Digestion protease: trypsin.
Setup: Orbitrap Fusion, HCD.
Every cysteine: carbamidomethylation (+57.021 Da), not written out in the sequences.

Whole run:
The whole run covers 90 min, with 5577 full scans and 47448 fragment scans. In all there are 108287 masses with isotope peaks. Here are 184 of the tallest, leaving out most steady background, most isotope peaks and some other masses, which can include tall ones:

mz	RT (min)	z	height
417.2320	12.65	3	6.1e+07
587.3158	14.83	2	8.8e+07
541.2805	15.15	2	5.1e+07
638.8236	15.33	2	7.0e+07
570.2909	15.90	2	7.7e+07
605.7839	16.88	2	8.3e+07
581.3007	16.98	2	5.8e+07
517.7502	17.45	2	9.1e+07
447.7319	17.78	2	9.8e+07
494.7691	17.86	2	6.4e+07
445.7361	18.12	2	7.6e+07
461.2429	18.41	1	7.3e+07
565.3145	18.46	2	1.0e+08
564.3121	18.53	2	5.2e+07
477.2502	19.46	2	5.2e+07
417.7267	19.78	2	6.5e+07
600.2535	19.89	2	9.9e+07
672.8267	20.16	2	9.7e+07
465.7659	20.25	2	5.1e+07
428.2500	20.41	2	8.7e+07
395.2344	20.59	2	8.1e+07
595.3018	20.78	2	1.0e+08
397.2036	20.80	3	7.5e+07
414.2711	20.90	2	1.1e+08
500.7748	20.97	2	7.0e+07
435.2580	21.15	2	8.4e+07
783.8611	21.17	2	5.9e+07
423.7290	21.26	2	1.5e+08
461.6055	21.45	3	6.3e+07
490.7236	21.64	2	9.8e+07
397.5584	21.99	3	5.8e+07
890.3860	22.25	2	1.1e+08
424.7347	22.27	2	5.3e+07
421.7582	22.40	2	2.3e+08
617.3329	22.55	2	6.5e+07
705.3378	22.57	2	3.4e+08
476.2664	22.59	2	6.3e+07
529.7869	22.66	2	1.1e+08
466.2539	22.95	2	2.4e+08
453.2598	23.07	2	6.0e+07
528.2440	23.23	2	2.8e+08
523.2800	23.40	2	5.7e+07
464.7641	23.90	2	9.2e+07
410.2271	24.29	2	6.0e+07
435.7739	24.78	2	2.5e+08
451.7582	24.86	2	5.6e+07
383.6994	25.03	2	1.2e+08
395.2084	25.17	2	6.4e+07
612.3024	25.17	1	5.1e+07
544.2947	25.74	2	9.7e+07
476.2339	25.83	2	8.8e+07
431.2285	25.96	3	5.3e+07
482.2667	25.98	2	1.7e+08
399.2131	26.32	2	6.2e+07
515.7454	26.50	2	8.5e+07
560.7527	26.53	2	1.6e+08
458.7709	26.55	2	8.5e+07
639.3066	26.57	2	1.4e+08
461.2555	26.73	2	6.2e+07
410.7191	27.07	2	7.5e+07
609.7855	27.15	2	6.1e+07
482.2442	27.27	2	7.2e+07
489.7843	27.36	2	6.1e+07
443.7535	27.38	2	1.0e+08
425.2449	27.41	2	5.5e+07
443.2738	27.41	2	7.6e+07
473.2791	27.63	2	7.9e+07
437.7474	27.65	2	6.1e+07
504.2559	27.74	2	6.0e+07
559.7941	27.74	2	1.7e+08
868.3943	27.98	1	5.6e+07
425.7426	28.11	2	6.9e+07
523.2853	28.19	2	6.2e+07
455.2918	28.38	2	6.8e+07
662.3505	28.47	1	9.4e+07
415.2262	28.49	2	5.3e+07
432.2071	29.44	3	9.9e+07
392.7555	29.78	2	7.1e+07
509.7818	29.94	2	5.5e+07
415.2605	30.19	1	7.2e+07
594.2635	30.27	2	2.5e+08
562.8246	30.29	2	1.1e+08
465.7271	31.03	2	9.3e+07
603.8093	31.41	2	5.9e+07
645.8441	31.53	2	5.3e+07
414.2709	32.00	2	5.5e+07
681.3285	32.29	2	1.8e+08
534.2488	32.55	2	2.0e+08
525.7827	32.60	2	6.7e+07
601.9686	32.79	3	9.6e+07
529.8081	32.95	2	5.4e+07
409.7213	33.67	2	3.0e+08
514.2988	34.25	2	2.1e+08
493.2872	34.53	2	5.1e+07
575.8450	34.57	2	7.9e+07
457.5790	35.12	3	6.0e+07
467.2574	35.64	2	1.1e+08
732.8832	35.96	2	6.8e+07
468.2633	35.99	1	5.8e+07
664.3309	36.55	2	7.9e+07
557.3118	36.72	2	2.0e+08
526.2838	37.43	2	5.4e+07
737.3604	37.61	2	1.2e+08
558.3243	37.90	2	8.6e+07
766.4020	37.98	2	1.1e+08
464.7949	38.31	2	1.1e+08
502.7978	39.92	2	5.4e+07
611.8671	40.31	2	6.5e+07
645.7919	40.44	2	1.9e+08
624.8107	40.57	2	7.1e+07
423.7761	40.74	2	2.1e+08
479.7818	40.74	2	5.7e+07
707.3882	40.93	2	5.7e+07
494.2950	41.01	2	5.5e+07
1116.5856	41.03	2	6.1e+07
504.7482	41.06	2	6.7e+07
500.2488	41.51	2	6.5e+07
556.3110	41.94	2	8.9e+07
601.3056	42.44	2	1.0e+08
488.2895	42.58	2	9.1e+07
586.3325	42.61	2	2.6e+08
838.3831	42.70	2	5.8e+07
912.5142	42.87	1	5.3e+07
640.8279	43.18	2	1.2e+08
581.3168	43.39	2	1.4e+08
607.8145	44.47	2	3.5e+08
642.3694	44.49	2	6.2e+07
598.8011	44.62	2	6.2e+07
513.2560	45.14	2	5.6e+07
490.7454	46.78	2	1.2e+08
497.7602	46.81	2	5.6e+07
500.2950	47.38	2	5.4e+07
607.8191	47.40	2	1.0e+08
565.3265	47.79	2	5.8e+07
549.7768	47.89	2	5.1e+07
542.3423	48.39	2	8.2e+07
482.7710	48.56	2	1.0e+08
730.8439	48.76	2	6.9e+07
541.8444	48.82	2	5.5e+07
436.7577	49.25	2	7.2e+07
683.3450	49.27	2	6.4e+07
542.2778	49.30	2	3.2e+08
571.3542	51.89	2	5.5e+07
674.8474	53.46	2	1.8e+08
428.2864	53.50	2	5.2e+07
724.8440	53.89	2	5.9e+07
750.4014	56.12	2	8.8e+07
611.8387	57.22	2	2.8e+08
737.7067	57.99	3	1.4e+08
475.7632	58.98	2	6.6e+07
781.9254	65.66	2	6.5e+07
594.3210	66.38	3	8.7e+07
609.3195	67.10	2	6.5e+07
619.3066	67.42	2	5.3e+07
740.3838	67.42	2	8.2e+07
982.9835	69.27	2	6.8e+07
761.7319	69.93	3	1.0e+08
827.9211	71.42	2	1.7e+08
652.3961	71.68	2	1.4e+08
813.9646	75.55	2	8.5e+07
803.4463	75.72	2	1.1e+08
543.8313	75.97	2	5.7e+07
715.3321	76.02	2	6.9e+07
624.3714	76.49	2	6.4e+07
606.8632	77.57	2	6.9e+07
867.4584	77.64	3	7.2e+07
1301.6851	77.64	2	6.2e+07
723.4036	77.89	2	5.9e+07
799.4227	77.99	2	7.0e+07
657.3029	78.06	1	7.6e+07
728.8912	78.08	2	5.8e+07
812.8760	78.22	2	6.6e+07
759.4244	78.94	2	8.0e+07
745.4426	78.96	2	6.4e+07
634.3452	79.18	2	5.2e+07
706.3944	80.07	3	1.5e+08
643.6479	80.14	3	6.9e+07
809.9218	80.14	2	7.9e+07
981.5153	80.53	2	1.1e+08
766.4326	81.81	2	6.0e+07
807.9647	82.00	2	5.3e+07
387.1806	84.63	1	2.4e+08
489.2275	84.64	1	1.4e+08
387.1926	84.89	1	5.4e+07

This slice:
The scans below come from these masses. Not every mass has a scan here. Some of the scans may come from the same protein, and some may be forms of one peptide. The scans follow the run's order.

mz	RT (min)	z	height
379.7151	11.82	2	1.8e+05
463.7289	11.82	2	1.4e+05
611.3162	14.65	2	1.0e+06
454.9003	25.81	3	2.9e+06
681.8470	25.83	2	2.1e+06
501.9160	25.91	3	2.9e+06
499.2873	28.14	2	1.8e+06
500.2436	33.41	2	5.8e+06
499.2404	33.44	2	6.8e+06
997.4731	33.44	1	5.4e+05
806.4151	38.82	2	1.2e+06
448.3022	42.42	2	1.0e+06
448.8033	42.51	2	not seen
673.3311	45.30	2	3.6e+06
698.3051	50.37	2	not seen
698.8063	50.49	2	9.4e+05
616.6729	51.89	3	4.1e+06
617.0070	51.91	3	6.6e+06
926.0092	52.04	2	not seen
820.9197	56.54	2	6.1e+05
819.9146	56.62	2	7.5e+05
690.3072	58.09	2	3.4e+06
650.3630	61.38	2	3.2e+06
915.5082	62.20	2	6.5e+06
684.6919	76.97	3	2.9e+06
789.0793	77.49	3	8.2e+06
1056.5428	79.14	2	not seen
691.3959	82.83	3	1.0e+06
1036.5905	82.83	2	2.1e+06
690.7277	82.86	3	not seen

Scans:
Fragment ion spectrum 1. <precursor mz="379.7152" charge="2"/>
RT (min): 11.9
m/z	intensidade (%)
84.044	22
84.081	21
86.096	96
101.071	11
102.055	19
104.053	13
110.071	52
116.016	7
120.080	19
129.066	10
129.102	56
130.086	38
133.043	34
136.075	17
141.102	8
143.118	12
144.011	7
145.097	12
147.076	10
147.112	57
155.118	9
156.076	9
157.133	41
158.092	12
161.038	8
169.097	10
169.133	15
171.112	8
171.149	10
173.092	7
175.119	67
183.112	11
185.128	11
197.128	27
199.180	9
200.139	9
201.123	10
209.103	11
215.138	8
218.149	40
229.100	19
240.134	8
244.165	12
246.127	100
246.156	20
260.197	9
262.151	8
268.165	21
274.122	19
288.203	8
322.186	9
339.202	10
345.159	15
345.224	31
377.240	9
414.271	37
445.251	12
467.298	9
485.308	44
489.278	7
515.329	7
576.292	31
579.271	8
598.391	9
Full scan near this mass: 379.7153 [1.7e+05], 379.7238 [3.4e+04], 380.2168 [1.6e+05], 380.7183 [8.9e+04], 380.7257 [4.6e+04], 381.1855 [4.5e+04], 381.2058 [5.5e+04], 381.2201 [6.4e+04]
Annotated peaks: 147.112 -> y1 | 218.149 -> y2 | 414.271 -> y4 | 485.308 -> y5 | 598.391 -> y6 | 274.122 -> b2 | 345.159 -> b3 | 129.102 -> y1-H2O | 130.086 -> y1-NH3 | 200.139 -> y2-H2O | 201.123 -> y2-NH3 | 133.043 -> a1 | 246.127 -> a2 | 268.165 -> internal APV | 339.202 -> internal APVA | 84.081 -> imm K-NH3 | 86.096 -> imm L/I
Suggested sequence: CLAPVAK
Posterior probability: 98%
Close rivals: none found

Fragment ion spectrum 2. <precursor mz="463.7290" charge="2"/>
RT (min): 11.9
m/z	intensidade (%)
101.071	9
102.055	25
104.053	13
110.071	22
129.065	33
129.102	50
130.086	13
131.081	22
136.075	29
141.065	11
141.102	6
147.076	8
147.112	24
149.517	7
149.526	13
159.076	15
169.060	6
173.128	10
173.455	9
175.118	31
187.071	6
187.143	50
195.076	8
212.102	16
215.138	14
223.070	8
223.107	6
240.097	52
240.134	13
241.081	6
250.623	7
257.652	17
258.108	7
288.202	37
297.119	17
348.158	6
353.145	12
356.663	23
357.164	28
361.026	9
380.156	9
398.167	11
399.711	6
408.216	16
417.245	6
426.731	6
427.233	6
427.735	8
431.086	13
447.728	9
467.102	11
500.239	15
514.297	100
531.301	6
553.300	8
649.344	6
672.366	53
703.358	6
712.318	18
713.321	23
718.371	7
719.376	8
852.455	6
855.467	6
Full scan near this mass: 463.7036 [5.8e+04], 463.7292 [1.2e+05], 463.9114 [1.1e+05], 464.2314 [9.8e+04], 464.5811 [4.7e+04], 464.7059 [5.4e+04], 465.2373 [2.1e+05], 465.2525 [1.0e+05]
Annotated peaks: none made
Suggested sequence: not identified

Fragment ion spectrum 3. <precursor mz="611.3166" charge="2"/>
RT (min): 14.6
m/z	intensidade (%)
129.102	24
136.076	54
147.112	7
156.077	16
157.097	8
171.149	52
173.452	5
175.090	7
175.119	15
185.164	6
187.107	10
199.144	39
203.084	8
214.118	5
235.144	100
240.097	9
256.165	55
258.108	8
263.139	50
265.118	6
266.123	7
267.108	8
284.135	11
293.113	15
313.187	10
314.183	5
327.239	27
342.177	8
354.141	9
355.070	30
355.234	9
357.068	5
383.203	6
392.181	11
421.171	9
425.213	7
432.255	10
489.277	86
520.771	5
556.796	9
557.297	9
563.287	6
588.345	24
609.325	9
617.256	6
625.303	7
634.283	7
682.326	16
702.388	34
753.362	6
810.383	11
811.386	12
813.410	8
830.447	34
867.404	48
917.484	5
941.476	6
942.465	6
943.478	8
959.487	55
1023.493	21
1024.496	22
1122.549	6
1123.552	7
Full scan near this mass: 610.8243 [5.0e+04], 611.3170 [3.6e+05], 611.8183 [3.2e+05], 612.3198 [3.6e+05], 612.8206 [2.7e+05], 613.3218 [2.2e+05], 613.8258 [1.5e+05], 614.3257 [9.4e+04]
Annotated peaks: 175.119 -> y1 | 432.255 -> y4 | 489.277 -> y5 | 588.345 -> y6 | 702.388 -> y7 | 830.447 -> y8 | 959.487 -> y9 | 1122.549 -> y10 | 263.139 -> b2 | 392.181 -> b3 | 634.283 -> b5 | 941.476 -> y9-H2O | 942.465 -> y9-NH3 | 617.256 -> b5-NH3 | 235.144 -> a2 | 129.102 -> internal VG-CO | 157.097 -> internal VG | 214.118 -> internal NV | 240.097 -> internal EQ-H2O | 258.108 -> internal EQ | 265.118 -> internal YE-CO | 293.113 -> internal YE | 342.177 -> internal QNV | 421.171 -> internal YEQ | 136.076 -> imm Y | 1123.552 -> y10 isotope
Suggested sequence: VYEQNVGGTVR
Posterior probability: 99%
Close rivals: none found

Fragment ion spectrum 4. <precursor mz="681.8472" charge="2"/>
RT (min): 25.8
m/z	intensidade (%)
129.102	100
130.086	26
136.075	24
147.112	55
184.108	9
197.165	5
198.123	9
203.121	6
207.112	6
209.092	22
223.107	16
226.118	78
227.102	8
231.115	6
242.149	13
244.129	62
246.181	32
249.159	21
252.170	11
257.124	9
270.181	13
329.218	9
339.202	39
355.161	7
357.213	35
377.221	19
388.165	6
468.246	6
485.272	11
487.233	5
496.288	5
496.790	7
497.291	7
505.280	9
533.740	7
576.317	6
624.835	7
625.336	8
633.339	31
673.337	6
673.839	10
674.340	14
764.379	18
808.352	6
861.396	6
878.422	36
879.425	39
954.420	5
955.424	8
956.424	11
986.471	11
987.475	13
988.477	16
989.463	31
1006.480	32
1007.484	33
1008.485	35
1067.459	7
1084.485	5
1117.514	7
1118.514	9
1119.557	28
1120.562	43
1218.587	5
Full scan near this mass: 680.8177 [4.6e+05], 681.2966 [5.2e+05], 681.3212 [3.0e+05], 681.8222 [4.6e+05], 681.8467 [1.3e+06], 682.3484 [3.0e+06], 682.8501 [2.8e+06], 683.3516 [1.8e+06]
Annotated peaks: 147.112 -> y1 | 246.181 -> y2 | 377.221 -> y3 | 505.280 -> y4 | 576.317 -> y5 | 633.339 -> y6 | 764.379 -> y7 | 878.422 -> y8 | 1006.480 -> y9 | 1119.557 -> y10 | 244.129 -> b2 | 357.213 -> b3 | 485.272 -> b4 | 986.471 -> b9 | 1117.514 -> b10 | 129.102 -> y1-H2O | 130.086 -> y1-NH3 | 861.396 -> y8-NH3 | 226.118 -> b2-H2O | 227.102 -> b2-NH3 | 339.202 -> b3-H2O | 468.246 -> b4-NH3 | 329.218 -> a3 | 673.337 -> precursor-NH3^2+ | 203.121 -> internal MV-CO | 231.115 -> internal MV | 242.149 -> internal LQ | 257.124 -> internal GAQ | 388.165 -> internal MGAQ | 487.233 -> internal LQNM | 879.425 -> y8 isotope | 987.475 -> b9 isotope | 988.477 -> b9 2nd isotope | 1007.484 -> y9 isotope | 1008.485 -> y9 2nd isotope | 1118.514 -> b10 isotope
Suggested sequence: DKLQNMGAQMVK
Posterior probability: 99%
Close rivals: none found

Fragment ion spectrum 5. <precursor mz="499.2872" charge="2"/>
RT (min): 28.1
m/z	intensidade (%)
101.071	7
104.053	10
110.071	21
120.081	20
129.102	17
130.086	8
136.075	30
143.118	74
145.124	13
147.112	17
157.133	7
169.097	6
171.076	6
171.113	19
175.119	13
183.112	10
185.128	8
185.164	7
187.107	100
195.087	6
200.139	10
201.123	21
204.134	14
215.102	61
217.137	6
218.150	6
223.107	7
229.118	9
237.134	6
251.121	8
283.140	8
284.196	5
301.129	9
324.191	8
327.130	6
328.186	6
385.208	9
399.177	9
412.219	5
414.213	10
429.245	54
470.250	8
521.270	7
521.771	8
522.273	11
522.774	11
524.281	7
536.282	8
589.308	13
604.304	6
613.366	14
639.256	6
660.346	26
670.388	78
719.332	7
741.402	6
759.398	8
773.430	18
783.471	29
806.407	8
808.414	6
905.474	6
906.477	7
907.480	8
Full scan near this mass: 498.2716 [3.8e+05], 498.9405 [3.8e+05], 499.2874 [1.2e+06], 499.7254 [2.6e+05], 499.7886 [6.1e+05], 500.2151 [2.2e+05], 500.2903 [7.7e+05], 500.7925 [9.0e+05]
Annotated peaks: 147.112 -> y1 | 218.150 -> y2 | 429.245 -> y4 | 613.366 -> y6 | 670.388 -> y7 | 783.471 -> y8 | 215.102 -> b2 | 328.186 -> b3 | 385.208 -> b4 | 129.102 -> y1-H2O | 130.086 -> y1-NH3 | 200.139 -> y2-H2O | 201.123 -> y2-NH3 | 412.219 -> y4-NH3 | 187.107 -> a2 | 143.118 -> internal IG-CO | 157.133 -> internal LA-CO | 169.097 -> internal AP | 171.113 -> internal IG | 185.128 -> internal LA | 283.140 -> internal APN | 284.196 -> internal IGL
Suggested sequence: DVIGLAPNAK
Posterior probability: 99%
Close rivals: none found

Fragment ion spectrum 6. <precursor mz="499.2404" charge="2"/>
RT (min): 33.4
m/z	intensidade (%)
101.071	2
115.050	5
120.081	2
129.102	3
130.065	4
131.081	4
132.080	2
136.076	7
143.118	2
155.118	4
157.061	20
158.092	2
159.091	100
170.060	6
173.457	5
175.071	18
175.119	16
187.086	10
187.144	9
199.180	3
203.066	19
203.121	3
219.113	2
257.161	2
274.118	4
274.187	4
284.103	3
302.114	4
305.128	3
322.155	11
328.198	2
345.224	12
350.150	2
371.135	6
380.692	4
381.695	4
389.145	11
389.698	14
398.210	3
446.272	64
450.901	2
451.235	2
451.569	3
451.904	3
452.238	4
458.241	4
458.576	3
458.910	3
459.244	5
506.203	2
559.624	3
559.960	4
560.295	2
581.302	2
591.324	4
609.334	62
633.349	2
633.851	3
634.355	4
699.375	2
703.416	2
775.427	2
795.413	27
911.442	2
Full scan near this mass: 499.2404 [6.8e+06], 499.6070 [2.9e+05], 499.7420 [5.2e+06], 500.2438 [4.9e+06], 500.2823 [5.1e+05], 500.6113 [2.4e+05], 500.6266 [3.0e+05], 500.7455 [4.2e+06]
Annotated peaks: 175.119 -> y1 | 274.187 -> y2 | 345.224 -> y3 | 446.272 -> y4 | 609.334 -> y5 | 795.413 -> y6 | 398.210 -> y6^2+ | 203.066 -> b2 | 389.145 -> b3 | 158.092 -> y1-NH3 | 257.161 -> y2-NH3 | 328.198 -> y3-NH3 | 591.324 -> y5-H2O | 389.698 -> y6-NH3^2+ | 371.135 -> b3-H2O | 175.071 -> a2 | 274.118 -> internal DW-CO | 302.114 -> internal DW | 322.155 -> internal WY-CO | 350.150 -> internal WY | 136.076 -> imm Y | 159.091 -> imm W
Suggested sequence: SDWYTAVR
Posterior probability: 99%
Close rivals: none found

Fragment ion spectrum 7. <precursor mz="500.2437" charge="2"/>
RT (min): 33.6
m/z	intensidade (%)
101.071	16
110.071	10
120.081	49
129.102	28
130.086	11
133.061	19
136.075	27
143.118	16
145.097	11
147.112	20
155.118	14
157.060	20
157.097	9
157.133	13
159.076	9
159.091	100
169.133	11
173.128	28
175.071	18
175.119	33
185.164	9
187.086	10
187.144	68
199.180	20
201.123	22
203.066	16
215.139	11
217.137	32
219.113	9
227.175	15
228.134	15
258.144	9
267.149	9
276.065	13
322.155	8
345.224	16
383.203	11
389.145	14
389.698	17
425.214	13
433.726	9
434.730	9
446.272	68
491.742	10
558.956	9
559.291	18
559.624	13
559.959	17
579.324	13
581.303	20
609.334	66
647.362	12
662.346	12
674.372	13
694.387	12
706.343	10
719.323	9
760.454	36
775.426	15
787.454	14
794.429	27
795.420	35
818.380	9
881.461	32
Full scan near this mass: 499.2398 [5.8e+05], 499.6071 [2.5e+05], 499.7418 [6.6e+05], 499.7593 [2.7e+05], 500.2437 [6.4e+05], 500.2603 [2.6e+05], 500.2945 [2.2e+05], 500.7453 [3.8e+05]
Annotated peaks: 175.119 -> y1 | 345.224 -> y3 | 446.272 -> y4 | 609.334 -> y5 | 795.420 -> y6 | 203.066 -> b2 | 389.145 -> b3 | 389.698 -> y6-NH3^2+ | 175.071 -> a2 | 136.075 -> imm Y | 159.091 -> imm W
Suggested sequence: SDWYTAVR as its M+2 isotope
Posterior probability: 98%
Close rivals: none found

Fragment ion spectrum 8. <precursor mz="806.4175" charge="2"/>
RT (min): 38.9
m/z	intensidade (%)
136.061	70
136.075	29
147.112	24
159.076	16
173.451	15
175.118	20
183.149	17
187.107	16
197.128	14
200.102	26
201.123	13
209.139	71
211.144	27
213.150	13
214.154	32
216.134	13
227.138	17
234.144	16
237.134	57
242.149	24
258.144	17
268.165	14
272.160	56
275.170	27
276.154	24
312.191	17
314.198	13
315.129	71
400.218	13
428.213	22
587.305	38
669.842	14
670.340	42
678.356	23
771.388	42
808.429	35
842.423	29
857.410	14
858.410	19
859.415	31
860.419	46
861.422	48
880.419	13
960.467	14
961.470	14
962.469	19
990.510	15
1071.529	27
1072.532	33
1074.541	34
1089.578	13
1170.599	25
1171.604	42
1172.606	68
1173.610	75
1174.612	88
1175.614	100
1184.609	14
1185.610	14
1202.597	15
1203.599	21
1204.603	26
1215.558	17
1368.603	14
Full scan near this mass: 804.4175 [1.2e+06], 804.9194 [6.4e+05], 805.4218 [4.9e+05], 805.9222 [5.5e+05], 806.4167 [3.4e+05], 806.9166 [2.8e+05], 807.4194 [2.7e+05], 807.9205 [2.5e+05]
Annotated peaks: 147.112 -> y1 | 276.154 -> y2 | 587.305 -> y5 | 771.388 -> y7 | 842.423 -> y8 | 1071.529 -> y10 | 1184.609 -> y11 | 200.102 -> b2 | 315.129 -> b3 | 428.213 -> b4 | 258.144 -> y2-H2O | 400.218 -> a4 | 1072.532 -> y10 isotope | 1185.610 -> y11 isotope
Suggested sequence: AQDLLTQAPSPVDEK
Posterior probability: 99%
Close rivals: none found

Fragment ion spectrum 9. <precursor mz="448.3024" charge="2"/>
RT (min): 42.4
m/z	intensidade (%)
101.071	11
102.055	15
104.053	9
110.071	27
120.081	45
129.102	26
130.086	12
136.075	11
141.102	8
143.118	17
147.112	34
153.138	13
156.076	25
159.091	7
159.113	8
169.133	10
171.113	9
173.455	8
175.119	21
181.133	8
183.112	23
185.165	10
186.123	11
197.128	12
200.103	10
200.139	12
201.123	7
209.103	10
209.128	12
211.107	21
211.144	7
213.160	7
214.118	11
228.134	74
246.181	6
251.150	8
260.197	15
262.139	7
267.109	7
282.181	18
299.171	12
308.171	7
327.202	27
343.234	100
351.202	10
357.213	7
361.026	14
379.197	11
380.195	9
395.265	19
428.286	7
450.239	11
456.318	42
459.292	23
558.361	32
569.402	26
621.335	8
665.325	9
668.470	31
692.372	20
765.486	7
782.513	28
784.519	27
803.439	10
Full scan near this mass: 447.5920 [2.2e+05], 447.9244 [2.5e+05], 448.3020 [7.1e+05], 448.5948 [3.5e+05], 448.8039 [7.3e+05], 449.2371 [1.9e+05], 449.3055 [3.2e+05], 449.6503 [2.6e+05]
Annotated peaks: 147.112 -> y1 | 246.181 -> y2 | 343.234 -> y3 | 456.318 -> y4 | 569.402 -> y5 | 668.470 -> y6 | 782.513 -> y7 | 228.134 -> b2 | 327.202 -> b3 | 129.102 -> y1-H2O | 130.086 -> y1-NH3 | 765.486 -> y7-NH3 | 211.107 -> b2-NH3 | 200.139 -> a2
Suggested sequence: INVILPVK
Posterior probability: 99%
Close rivals: none found

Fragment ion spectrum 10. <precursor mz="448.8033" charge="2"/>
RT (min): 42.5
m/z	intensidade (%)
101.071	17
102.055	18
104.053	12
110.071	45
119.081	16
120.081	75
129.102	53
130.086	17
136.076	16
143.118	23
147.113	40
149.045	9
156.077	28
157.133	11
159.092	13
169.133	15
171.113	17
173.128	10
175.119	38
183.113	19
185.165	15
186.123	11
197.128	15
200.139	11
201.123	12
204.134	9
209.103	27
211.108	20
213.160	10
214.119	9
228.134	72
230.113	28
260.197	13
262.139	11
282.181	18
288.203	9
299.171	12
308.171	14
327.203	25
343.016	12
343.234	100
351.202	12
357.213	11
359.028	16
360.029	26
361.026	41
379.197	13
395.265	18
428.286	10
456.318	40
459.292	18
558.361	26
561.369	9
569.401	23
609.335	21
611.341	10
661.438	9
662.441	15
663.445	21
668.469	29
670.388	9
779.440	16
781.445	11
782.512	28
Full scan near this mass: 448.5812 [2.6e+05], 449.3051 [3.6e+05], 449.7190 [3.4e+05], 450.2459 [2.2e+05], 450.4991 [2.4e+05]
Annotated peaks: 147.113 -> y1 | 343.234 -> y3 | 456.318 -> y4 | 569.401 -> y5 | 668.469 -> y6 | 782.512 -> y7 | 228.134 -> b2 | 327.203 -> b3 | 129.102 -> y1-H2O | 130.086 -> y1-NH3 | 211.108 -> b2-NH3 | 200.139 -> a2
Suggested sequence: INVILPVK as its M+1 isotope
Posterior probability: 99%
Close rivals: none found

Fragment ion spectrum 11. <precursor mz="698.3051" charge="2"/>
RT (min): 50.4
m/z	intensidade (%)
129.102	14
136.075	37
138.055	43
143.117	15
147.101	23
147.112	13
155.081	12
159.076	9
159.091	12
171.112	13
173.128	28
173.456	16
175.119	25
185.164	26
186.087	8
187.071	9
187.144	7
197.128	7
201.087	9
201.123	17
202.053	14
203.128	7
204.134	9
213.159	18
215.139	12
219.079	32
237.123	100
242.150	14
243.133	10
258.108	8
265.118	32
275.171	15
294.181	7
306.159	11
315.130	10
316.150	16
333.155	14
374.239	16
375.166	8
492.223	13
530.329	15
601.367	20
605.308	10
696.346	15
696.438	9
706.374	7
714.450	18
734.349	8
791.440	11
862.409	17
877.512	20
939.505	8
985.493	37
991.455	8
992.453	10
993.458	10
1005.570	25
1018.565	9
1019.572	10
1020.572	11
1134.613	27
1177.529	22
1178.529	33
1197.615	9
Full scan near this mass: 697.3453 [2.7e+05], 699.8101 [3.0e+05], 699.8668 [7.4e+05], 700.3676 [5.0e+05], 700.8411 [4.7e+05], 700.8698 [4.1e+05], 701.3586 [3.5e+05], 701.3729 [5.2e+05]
Annotated peaks: 175.119 -> y1 | 306.159 -> y2 | 492.223 -> y4 | 605.308 -> y5 | 734.349 -> y6 | 862.409 -> y7 | 991.455 -> y8 | 1177.529 -> y9 | 219.079 -> b2 | 155.081 -> b2-CH4SO | 159.091 -> imm W | 992.453 -> y8 isotope | 993.458 -> y8 2nd isotope
Suggested sequence: AM[+15.9949]WEQELGEMR
Posterior probability: 90%
Close rivals: none found

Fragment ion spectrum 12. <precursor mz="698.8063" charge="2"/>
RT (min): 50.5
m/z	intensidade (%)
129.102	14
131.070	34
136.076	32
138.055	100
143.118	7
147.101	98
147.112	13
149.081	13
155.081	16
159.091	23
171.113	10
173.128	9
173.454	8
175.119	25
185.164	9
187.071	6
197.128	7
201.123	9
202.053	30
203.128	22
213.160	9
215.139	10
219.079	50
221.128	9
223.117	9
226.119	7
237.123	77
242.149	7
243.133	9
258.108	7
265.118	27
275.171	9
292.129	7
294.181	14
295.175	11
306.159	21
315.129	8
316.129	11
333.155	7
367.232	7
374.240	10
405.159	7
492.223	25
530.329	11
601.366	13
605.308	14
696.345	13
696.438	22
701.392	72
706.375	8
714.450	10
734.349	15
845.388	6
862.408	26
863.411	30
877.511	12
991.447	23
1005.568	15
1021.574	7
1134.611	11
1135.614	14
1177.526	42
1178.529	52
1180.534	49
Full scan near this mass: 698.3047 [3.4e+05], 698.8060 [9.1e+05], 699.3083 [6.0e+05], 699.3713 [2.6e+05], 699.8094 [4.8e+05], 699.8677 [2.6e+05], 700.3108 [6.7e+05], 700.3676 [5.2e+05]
Annotated peaks: 175.119 -> y1 | 306.159 -> y2 | 492.223 -> y4 | 605.308 -> y5 | 734.349 -> y6 | 862.408 -> y7 | 991.447 -> y8 | 1177.526 -> y9 | 219.079 -> b2 | 405.159 -> b3 | 845.388 -> y7-NH3 | 155.081 -> b2-CH4SO | 159.091 -> imm W | 863.411 -> y7 isotope | 1178.529 -> y9 isotope
Suggested sequence: AM[+15.9949]WEQELGEMR as its M+1 isotope
Posterior probability: 99%
Close rivals: none found

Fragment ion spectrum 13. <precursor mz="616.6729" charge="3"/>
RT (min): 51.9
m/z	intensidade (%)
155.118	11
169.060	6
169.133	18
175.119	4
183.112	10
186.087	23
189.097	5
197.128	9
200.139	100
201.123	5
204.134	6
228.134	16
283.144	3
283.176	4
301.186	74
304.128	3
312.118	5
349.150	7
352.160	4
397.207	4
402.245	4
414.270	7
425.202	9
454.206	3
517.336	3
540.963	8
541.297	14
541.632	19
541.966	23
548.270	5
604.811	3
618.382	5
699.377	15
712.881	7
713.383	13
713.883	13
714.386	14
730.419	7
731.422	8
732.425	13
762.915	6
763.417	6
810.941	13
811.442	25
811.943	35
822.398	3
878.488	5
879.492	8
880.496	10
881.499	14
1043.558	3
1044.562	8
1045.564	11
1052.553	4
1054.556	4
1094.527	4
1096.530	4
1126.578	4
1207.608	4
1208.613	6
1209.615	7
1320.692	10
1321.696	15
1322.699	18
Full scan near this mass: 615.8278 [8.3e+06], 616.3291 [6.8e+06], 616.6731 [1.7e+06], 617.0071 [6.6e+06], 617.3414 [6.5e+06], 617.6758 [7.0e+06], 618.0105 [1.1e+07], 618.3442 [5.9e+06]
Annotated peaks: 204.134 -> y2 | 301.186 -> y3 | 414.270 -> y4 | 1052.553 -> y9 | 712.881 -> y13^2+ | 810.941 -> y15^2+ | 540.963 -> y15^3+ | 228.134 -> b2 | 283.176 -> y3-H2O | 200.139 -> a2 | 541.297 -> y15^3+ isotope | 541.632 -> y15^3+ 2nd isotope | 541.966 -> y15^3+ 3rd isotope | 811.442 -> y15^2+ isotope | 811.943 -> y15^2+ 2nd isotope
Suggested sequence: NIPVGTTIHCVEILPGK
Posterior probability: 90%
Close rivals: none found

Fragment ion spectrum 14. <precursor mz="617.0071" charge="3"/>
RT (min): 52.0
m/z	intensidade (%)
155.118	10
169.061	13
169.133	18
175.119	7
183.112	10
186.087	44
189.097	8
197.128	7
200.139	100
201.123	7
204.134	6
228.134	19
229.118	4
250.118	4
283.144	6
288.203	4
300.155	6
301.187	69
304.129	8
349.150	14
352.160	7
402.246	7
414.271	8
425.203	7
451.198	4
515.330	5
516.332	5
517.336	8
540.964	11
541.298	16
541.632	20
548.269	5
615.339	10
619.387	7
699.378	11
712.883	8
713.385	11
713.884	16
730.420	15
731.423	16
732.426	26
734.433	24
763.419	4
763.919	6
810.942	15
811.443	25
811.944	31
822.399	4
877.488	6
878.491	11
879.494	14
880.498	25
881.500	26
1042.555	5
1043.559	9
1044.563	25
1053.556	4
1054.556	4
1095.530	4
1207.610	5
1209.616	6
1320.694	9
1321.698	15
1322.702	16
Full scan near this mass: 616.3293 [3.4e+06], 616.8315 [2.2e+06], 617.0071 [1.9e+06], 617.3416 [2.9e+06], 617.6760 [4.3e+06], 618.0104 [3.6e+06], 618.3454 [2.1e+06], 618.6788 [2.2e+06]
Annotated peaks: 204.134 -> y2 | 301.187 -> y3 | 414.271 -> y4 | 712.883 -> y13^2+ | 810.942 -> y15^2+ | 540.964 -> y15^3+ | 228.134 -> b2 | 200.139 -> a2 | 541.298 -> y15^3+ isotope | 541.632 -> y15^3+ 2nd isotope | 713.385 -> y13^2+ isotope | 713.884 -> y13^2+ 2nd isotope | 811.443 -> y15^2+ isotope | 811.944 -> y15^2+ 2nd isotope
Suggested sequence: NIPVGTTIHCVEILPGK as its M+1 isotope
Posterior probability: 80%
Close rivals: none found

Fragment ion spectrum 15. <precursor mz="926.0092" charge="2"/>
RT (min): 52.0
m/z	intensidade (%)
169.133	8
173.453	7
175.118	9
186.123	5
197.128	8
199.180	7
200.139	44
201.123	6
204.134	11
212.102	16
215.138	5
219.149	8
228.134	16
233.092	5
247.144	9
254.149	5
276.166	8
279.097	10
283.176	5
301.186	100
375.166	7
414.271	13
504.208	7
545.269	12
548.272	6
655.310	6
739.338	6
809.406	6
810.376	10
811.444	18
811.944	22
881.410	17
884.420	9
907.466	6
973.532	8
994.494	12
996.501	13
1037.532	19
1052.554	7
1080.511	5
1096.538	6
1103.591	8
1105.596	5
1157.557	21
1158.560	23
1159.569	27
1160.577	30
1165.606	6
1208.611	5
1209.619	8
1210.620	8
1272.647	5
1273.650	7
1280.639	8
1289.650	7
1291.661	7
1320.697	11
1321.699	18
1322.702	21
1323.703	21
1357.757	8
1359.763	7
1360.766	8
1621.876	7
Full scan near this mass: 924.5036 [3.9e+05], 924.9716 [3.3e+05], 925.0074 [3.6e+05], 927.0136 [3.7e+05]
Annotated peaks: 204.134 -> y2 | 301.186 -> y3 | 414.271 -> y4 | 1052.554 -> y9 | 228.134 -> b2 | 186.123 -> y2-H2O | 283.176 -> y3-H2O | 200.139 -> a2 | 254.149 -> internal PVG
Suggested sequence: NIPVGTTIHCVEILPGK as its M+3 isotope
Posterior probability: 80%
Close rivals: none found

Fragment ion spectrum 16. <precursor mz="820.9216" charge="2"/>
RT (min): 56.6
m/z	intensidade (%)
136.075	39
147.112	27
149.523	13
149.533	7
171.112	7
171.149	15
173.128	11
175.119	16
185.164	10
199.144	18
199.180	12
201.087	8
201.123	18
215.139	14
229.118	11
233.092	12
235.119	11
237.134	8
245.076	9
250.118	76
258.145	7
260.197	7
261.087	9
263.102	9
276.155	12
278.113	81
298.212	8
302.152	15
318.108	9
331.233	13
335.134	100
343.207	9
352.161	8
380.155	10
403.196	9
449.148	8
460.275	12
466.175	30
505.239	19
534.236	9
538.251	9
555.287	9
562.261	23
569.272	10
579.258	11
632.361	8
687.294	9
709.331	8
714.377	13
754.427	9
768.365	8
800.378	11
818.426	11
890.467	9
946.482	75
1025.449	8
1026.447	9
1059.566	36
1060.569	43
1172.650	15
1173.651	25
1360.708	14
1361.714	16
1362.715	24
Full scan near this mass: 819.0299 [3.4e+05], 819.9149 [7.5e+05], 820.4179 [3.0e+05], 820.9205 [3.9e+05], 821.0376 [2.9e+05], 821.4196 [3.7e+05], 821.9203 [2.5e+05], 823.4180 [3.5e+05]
Annotated peaks: 147.112 -> y1 | 260.197 -> y2 | 331.233 -> y3 | 460.275 -> y4 | 632.361 -> y6 | 946.482 -> y9 | 1059.566 -> y10 | 1172.650 -> y11 | 1360.708 -> y13 | 278.113 -> b2 | 335.134 -> b3 | 466.175 -> b4 | 579.258 -> b5 | 261.087 -> b2-NH3 | 318.108 -> b3-NH3 | 449.148 -> b4-NH3 | 250.118 -> a2 | 171.112 -> internal IG | 201.087 -> internal AE | 302.152 -> internal GML | 136.075 -> imm Y | 1060.569 -> y10 isotope | 1173.651 -> y11 isotope | 1361.714 -> y13 isotope | 1362.715 -> y13 2nd isotope
Suggested sequence: NYGMLIGEQTAEAIK as its M+3 isotope
Posterior probability: 99%
Close rivals: none found

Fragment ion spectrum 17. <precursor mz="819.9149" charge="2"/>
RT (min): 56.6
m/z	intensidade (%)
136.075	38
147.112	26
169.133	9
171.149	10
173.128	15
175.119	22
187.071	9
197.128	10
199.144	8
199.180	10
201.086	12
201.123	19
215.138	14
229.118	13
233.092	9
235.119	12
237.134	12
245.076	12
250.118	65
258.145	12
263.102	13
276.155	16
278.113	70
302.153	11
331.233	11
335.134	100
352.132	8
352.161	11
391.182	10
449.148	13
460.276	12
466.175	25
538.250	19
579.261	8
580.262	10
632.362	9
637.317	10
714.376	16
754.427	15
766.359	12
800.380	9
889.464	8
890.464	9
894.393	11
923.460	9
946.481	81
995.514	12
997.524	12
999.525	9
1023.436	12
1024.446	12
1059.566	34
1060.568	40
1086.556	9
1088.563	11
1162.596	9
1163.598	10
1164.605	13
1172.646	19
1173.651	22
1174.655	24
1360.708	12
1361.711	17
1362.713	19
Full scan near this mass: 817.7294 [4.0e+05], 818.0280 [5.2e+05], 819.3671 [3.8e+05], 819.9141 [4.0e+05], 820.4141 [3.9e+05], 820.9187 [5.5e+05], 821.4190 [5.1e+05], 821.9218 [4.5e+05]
Annotated peaks: 147.112 -> y1 | 331.233 -> y3 | 460.276 -> y4 | 632.362 -> y6 | 889.464 -> y8 | 946.481 -> y9 | 1059.566 -> y10 | 1172.646 -> y11 | 1360.708 -> y13 | 278.113 -> b2 | 335.134 -> b3 | 466.175 -> b4 | 579.261 -> b5 | 449.148 -> b4-NH3 | 250.118 -> a2 | 187.071 -> internal GE | 201.086 -> internal AE | 302.153 -> internal GML | 352.132 -> internal YGM | 136.075 -> imm Y | 580.262 -> b5 isotope | 890.464 -> y8 isotope | 1060.568 -> y10 isotope | 1173.651 -> y11 isotope | 1174.655 -> y11 2nd isotope | 1361.711 -> y13 isotope | 1362.713 -> y13 2nd isotope
Suggested sequence: NYGMLIGEQTAEAIK as its M+1 isotope
Posterior probability: 99%
Close rivals: none found

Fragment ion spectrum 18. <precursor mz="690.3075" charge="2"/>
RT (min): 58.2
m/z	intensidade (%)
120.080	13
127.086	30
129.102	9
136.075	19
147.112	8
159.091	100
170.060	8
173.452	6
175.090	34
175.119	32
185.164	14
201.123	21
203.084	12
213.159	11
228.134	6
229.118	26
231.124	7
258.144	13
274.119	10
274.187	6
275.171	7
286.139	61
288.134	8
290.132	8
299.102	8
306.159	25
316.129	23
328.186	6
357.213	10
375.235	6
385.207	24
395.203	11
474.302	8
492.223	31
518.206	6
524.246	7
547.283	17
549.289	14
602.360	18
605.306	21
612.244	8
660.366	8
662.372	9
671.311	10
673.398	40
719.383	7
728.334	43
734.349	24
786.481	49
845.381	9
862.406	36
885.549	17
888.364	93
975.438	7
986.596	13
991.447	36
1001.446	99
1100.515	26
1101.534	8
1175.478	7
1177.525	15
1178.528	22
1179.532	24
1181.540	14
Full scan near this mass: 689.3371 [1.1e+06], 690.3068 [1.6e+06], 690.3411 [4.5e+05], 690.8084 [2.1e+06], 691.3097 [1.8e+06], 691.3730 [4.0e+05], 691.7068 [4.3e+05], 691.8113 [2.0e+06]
Compared with scan 11, the neutral mass is about 16.00 Da lighter. Shared peaks include scan 11's y1, y2, y4, y5, y6, y7, y8 and y9. Shifted by that mass: scan 11's b2 to 203.084.
Annotated peaks: 175.119 -> y1 | 306.159 -> y2 | 492.223 -> y4 | 605.306 -> y5 | 734.349 -> y6 | 862.406 -> y7 | 991.447 -> y8 | 1177.525 -> y9 | 203.084 -> b2 | 518.206 -> b4 | 845.381 -> y7-NH3 | 175.090 -> a2 | 159.091 -> imm W | 1178.528 -> y9 isotope | 1179.532 -> y9 2nd isotope
Suggested sequence: AMWEQELGEMR
Posterior probability: 99%
Close rivals: none found

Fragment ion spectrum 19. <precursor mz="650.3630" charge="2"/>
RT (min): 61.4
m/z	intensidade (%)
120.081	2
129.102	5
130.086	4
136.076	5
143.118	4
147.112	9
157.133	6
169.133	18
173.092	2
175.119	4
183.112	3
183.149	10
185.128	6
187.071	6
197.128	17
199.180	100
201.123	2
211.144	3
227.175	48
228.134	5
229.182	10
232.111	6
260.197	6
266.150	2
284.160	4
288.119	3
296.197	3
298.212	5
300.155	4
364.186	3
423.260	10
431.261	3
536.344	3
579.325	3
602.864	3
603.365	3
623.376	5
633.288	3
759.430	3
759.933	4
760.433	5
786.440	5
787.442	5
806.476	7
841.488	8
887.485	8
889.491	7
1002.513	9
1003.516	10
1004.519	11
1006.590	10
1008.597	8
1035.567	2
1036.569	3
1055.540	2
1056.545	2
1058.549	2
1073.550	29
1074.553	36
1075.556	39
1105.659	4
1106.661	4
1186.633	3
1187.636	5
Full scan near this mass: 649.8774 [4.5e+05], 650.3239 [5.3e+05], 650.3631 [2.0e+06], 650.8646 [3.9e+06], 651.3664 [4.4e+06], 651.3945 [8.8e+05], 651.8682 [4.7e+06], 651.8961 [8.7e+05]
Annotated peaks: 147.112 -> y1 | 260.197 -> y2 | 423.260 -> y3 | 536.344 -> y4 | 623.376 -> y5 | 786.440 -> y6 | 887.485 -> y7 | 1002.513 -> y8 | 1073.550 -> y9 | 1186.633 -> y10 | 227.175 -> b2 | 298.212 -> b3 | 129.102 -> y1-H2O | 130.086 -> y1-NH3 | 1055.540 -> y9-H2O | 199.180 -> a2 | 157.133 -> internal LA-CO | 183.112 -> internal SL-H2O | 185.128 -> internal LA | 187.071 -> internal AD | 201.123 -> internal SL | 288.119 -> internal ADT | 300.155 -> internal LAD | 364.186 -> internal YSL | 136.076 -> imm Y | 787.442 -> y6 isotope | 1003.516 -> y8 isotope | 1004.519 -> y8 2nd isotope | 1056.545 -> y9-H2O isotope | 1074.553 -> y9 isotope | 1075.556 -> y9 2nd isotope
Suggested sequence: LLADTYSLYLK
Posterior probability: 99%
Close rivals: none found

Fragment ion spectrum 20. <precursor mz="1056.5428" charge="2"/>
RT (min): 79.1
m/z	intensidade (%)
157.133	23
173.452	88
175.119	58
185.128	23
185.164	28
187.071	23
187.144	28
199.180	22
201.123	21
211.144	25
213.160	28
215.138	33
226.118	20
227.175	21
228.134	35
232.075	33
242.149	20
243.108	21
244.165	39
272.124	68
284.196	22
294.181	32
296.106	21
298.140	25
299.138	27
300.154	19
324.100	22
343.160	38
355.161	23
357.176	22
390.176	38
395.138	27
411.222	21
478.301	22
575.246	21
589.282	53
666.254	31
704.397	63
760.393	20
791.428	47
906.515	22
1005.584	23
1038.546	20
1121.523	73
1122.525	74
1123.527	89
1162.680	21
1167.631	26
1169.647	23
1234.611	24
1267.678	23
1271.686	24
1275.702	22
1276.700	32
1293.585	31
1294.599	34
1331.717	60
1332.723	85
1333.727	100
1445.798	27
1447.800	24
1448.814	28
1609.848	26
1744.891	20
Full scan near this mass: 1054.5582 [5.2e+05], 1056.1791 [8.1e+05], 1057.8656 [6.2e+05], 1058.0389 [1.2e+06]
Annotated peaks: 294.181 -> y2 | 478.301 -> y4 | 704.397 -> y6 | 791.428 -> y7 | 272.124 -> b3 | 343.160 -> b4 | 666.254 -> b6
Suggested sequence: DGVACYIGNGVVLSPEALFK as its M+3 isotope
Posterior probability: 60%
Close rivals: DGVACYIGN[+0.9840]GVVLSPEALFK as its M+2 isotope (30%)

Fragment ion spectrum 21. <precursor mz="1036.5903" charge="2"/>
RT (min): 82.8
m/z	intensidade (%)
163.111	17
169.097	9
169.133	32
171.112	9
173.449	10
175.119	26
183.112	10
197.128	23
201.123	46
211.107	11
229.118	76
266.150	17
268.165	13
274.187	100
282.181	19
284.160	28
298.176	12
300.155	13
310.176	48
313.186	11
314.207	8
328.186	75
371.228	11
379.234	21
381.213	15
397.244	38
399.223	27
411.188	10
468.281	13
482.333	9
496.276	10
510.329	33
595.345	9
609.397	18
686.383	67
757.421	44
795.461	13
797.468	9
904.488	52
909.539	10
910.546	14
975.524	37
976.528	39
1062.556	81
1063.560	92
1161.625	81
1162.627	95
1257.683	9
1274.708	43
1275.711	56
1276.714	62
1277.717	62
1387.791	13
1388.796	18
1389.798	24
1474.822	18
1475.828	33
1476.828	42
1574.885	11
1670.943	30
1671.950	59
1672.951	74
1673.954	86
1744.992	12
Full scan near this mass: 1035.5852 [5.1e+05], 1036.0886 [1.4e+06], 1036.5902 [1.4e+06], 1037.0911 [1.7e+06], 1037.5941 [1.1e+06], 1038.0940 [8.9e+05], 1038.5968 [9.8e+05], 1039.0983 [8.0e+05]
Annotated peaks: 175.119 -> y1 | 274.187 -> y2 | 686.383 -> y6 | 757.421 -> y7 | 904.488 -> y8 | 975.524 -> y9 | 1062.556 -> y10 | 1161.625 -> y11 | 1274.708 -> y12 | 1387.791 -> y13 | 1474.822 -> y14 | 1670.943 -> y16 | 229.118 -> b2 | 328.186 -> b3 | 399.223 -> b4 | 496.276 -> b5 | 595.345 -> b6 | 795.461 -> b8 | 1257.683 -> y12-NH3 | 211.107 -> b2-H2O | 310.176 -> b3-H2O | 381.213 -> b4-H2O | 201.123 -> a2 | 371.228 -> a4 | 468.281 -> a5 | 169.097 -> internal AP | 169.133 -> internal PV-CO | 171.112 -> internal VA | 197.128 -> internal PV | 266.150 -> internal PVS-H2O | 268.165 -> internal VAP | 284.160 -> internal PVS | 298.176 -> internal PVT | 314.207 -> internal SLI | 397.244 -> internal PVSL | 510.329 -> internal PVSLI | 609.397 -> internal PVSLIV | 976.528 -> y9 isotope | 1063.560 -> y10 isotope | 1162.627 -> y11 isotope | 1275.711 -> y12 isotope | 1276.714 -> y12 2nd isotope | 1277.717 -> y12 3rd isotope | 1388.796 -> y13 isotope | 1389.798 -> y13 2nd isotope | 1475.828 -> y14 isotope | 1476.828 -> y14 2nd isotope | 1671.950 -> y16 isotope | 1672.951 -> y16 2nd isotope | 1673.954 -> y16 3rd isotope
Suggested sequence: EVVAPVSLIVSAFAPVTDVR as its M+3 isotope
Posterior probability: 99%
Close rivals: none found

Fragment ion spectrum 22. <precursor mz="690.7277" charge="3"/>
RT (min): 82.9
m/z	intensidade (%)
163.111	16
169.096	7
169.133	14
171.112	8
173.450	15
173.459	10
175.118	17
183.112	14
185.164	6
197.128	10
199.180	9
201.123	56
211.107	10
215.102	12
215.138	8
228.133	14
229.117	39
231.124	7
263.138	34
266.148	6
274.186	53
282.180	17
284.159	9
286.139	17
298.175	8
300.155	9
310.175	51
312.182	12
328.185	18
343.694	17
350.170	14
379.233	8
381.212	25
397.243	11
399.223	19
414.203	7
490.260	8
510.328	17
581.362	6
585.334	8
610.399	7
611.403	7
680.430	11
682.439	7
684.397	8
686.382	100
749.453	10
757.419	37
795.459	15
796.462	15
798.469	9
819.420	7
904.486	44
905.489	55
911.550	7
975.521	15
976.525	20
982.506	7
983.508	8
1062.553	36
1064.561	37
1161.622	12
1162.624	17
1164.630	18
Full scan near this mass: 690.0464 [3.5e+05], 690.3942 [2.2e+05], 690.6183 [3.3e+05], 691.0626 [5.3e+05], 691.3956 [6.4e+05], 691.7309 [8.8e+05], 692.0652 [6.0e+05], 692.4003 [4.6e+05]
Annotated peaks: 175.118 -> y1 | 274.186 -> y2 | 490.260 -> y4 | 686.382 -> y6 | 343.694 -> y6^2+ | 757.419 -> y7 | 904.486 -> y8 | 975.521 -> y9 | 1062.553 -> y10 | 1161.622 -> y11 | 229.117 -> b2 | 328.185 -> b3 | 399.223 -> b4 | 795.459 -> b8 | 211.107 -> b2-H2O | 310.175 -> b3-H2O | 381.212 -> b4-H2O | 201.123 -> a2 | 169.096 -> internal AP | 169.133 -> internal PV-CO | 171.112 -> internal VA | 197.128 -> internal PV | 215.102 -> internal DV | 266.148 -> internal PVS-H2O | 284.159 -> internal PVS | 298.175 -> internal PVT | 397.243 -> internal PVSL | 510.328 -> internal PVSLI | 796.462 -> b8 isotope | 905.489 -> y8 isotope | 976.525 -> y9 isotope | 1162.624 -> y11 isotope
Suggested sequence: EVVAPVSLIVSAFAPVTDVR as its M+1 isotope
Posterior probability: 99%
Close rivals: none found

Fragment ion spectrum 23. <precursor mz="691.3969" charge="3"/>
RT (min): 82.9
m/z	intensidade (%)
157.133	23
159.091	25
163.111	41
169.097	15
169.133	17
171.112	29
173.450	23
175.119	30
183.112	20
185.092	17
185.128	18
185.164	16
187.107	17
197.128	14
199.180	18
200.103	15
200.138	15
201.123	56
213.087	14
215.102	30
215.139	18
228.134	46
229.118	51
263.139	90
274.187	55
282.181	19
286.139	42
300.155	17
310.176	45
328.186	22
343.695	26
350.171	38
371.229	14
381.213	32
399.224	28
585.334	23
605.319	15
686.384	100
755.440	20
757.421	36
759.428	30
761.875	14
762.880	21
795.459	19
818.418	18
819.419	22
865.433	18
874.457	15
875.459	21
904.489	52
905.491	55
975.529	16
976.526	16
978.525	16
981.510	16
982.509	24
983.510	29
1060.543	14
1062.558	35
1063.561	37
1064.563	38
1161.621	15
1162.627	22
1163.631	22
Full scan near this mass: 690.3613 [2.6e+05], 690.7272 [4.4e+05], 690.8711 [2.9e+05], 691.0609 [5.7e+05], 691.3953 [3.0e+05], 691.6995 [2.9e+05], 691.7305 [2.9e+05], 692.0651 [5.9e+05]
Annotated peaks: 175.119 -> y1 | 274.187 -> y2 | 686.384 -> y6 | 343.695 -> y6^2+ | 757.421 -> y7 | 904.489 -> y8 | 975.529 -> y9 | 1062.558 -> y10 | 1161.621 -> y11 | 229.118 -> b2 | 328.186 -> b3 | 399.224 -> b4 | 795.459 -> b8 | 310.176 -> b3-H2O | 381.213 -> b4-H2O | 201.123 -> a2 | 371.229 -> a4 | 905.491 -> y8 isotope | 976.526 -> y9 isotope | 1063.561 -> y10 isotope | 1064.563 -> y10 2nd isotope | 1162.627 -> y11 isotope | 1163.631 -> y11 2nd isotope
Suggested sequence: EVVAPVSLIVSAFAPVTDVR as its M+3 isotope
Posterior probability: 99%
Close rivals: none found

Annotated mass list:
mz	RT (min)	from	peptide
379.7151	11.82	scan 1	CLAPVAK
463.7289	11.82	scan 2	unknown
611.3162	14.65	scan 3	VYEQNVGGTVR
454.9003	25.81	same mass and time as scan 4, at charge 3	DKLQNMGAQMVK
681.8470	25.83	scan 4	DKLQNMGAQMVK
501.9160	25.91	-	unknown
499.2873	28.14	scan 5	DVIGLAPNAK
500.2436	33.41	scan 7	SDWYTAVR as its M+2 isotope
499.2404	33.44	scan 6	SDWYTAVR
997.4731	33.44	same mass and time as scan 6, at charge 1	SDWYTAVR
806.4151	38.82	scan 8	AQDLLTQAPSPVDEK
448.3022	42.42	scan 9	INVILPVK
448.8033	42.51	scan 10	INVILPVK as its M+1 isotope
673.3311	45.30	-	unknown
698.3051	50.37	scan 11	AM[+15.9949]WEQELGEMR
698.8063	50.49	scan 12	AM[+15.9949]WEQELGEMR as its M+1 isotope
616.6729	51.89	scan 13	NIPVGTTIHCVEILPGK
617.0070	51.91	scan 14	NIPVGTTIHCVEILPGK as its M+1 isotope (uncertain)
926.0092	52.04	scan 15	NIPVGTTIHCVEILPGK as its M+3 isotope (uncertain)
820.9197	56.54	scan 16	NYGMLIGEQTAEAIK as its M+3 isotope
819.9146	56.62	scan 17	NYGMLIGEQTAEAIK as its M+1 isotope
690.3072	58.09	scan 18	AMWEQELGEMR
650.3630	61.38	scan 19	LLADTYSLYLK
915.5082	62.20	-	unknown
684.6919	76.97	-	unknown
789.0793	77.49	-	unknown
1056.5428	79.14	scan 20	DGVACYIGNGVVLSPEALFK as its M+3 isotope (uncertain)
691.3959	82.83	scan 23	EVVAPVSLIVSAFAPVTDVR as its M+3 isotope
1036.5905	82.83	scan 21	EVVAPVSLIVSAFAPVTDVR as its M+3 isotope
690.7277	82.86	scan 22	EVVAPVSLIVSAFAPVTDVR as its M+1 isotope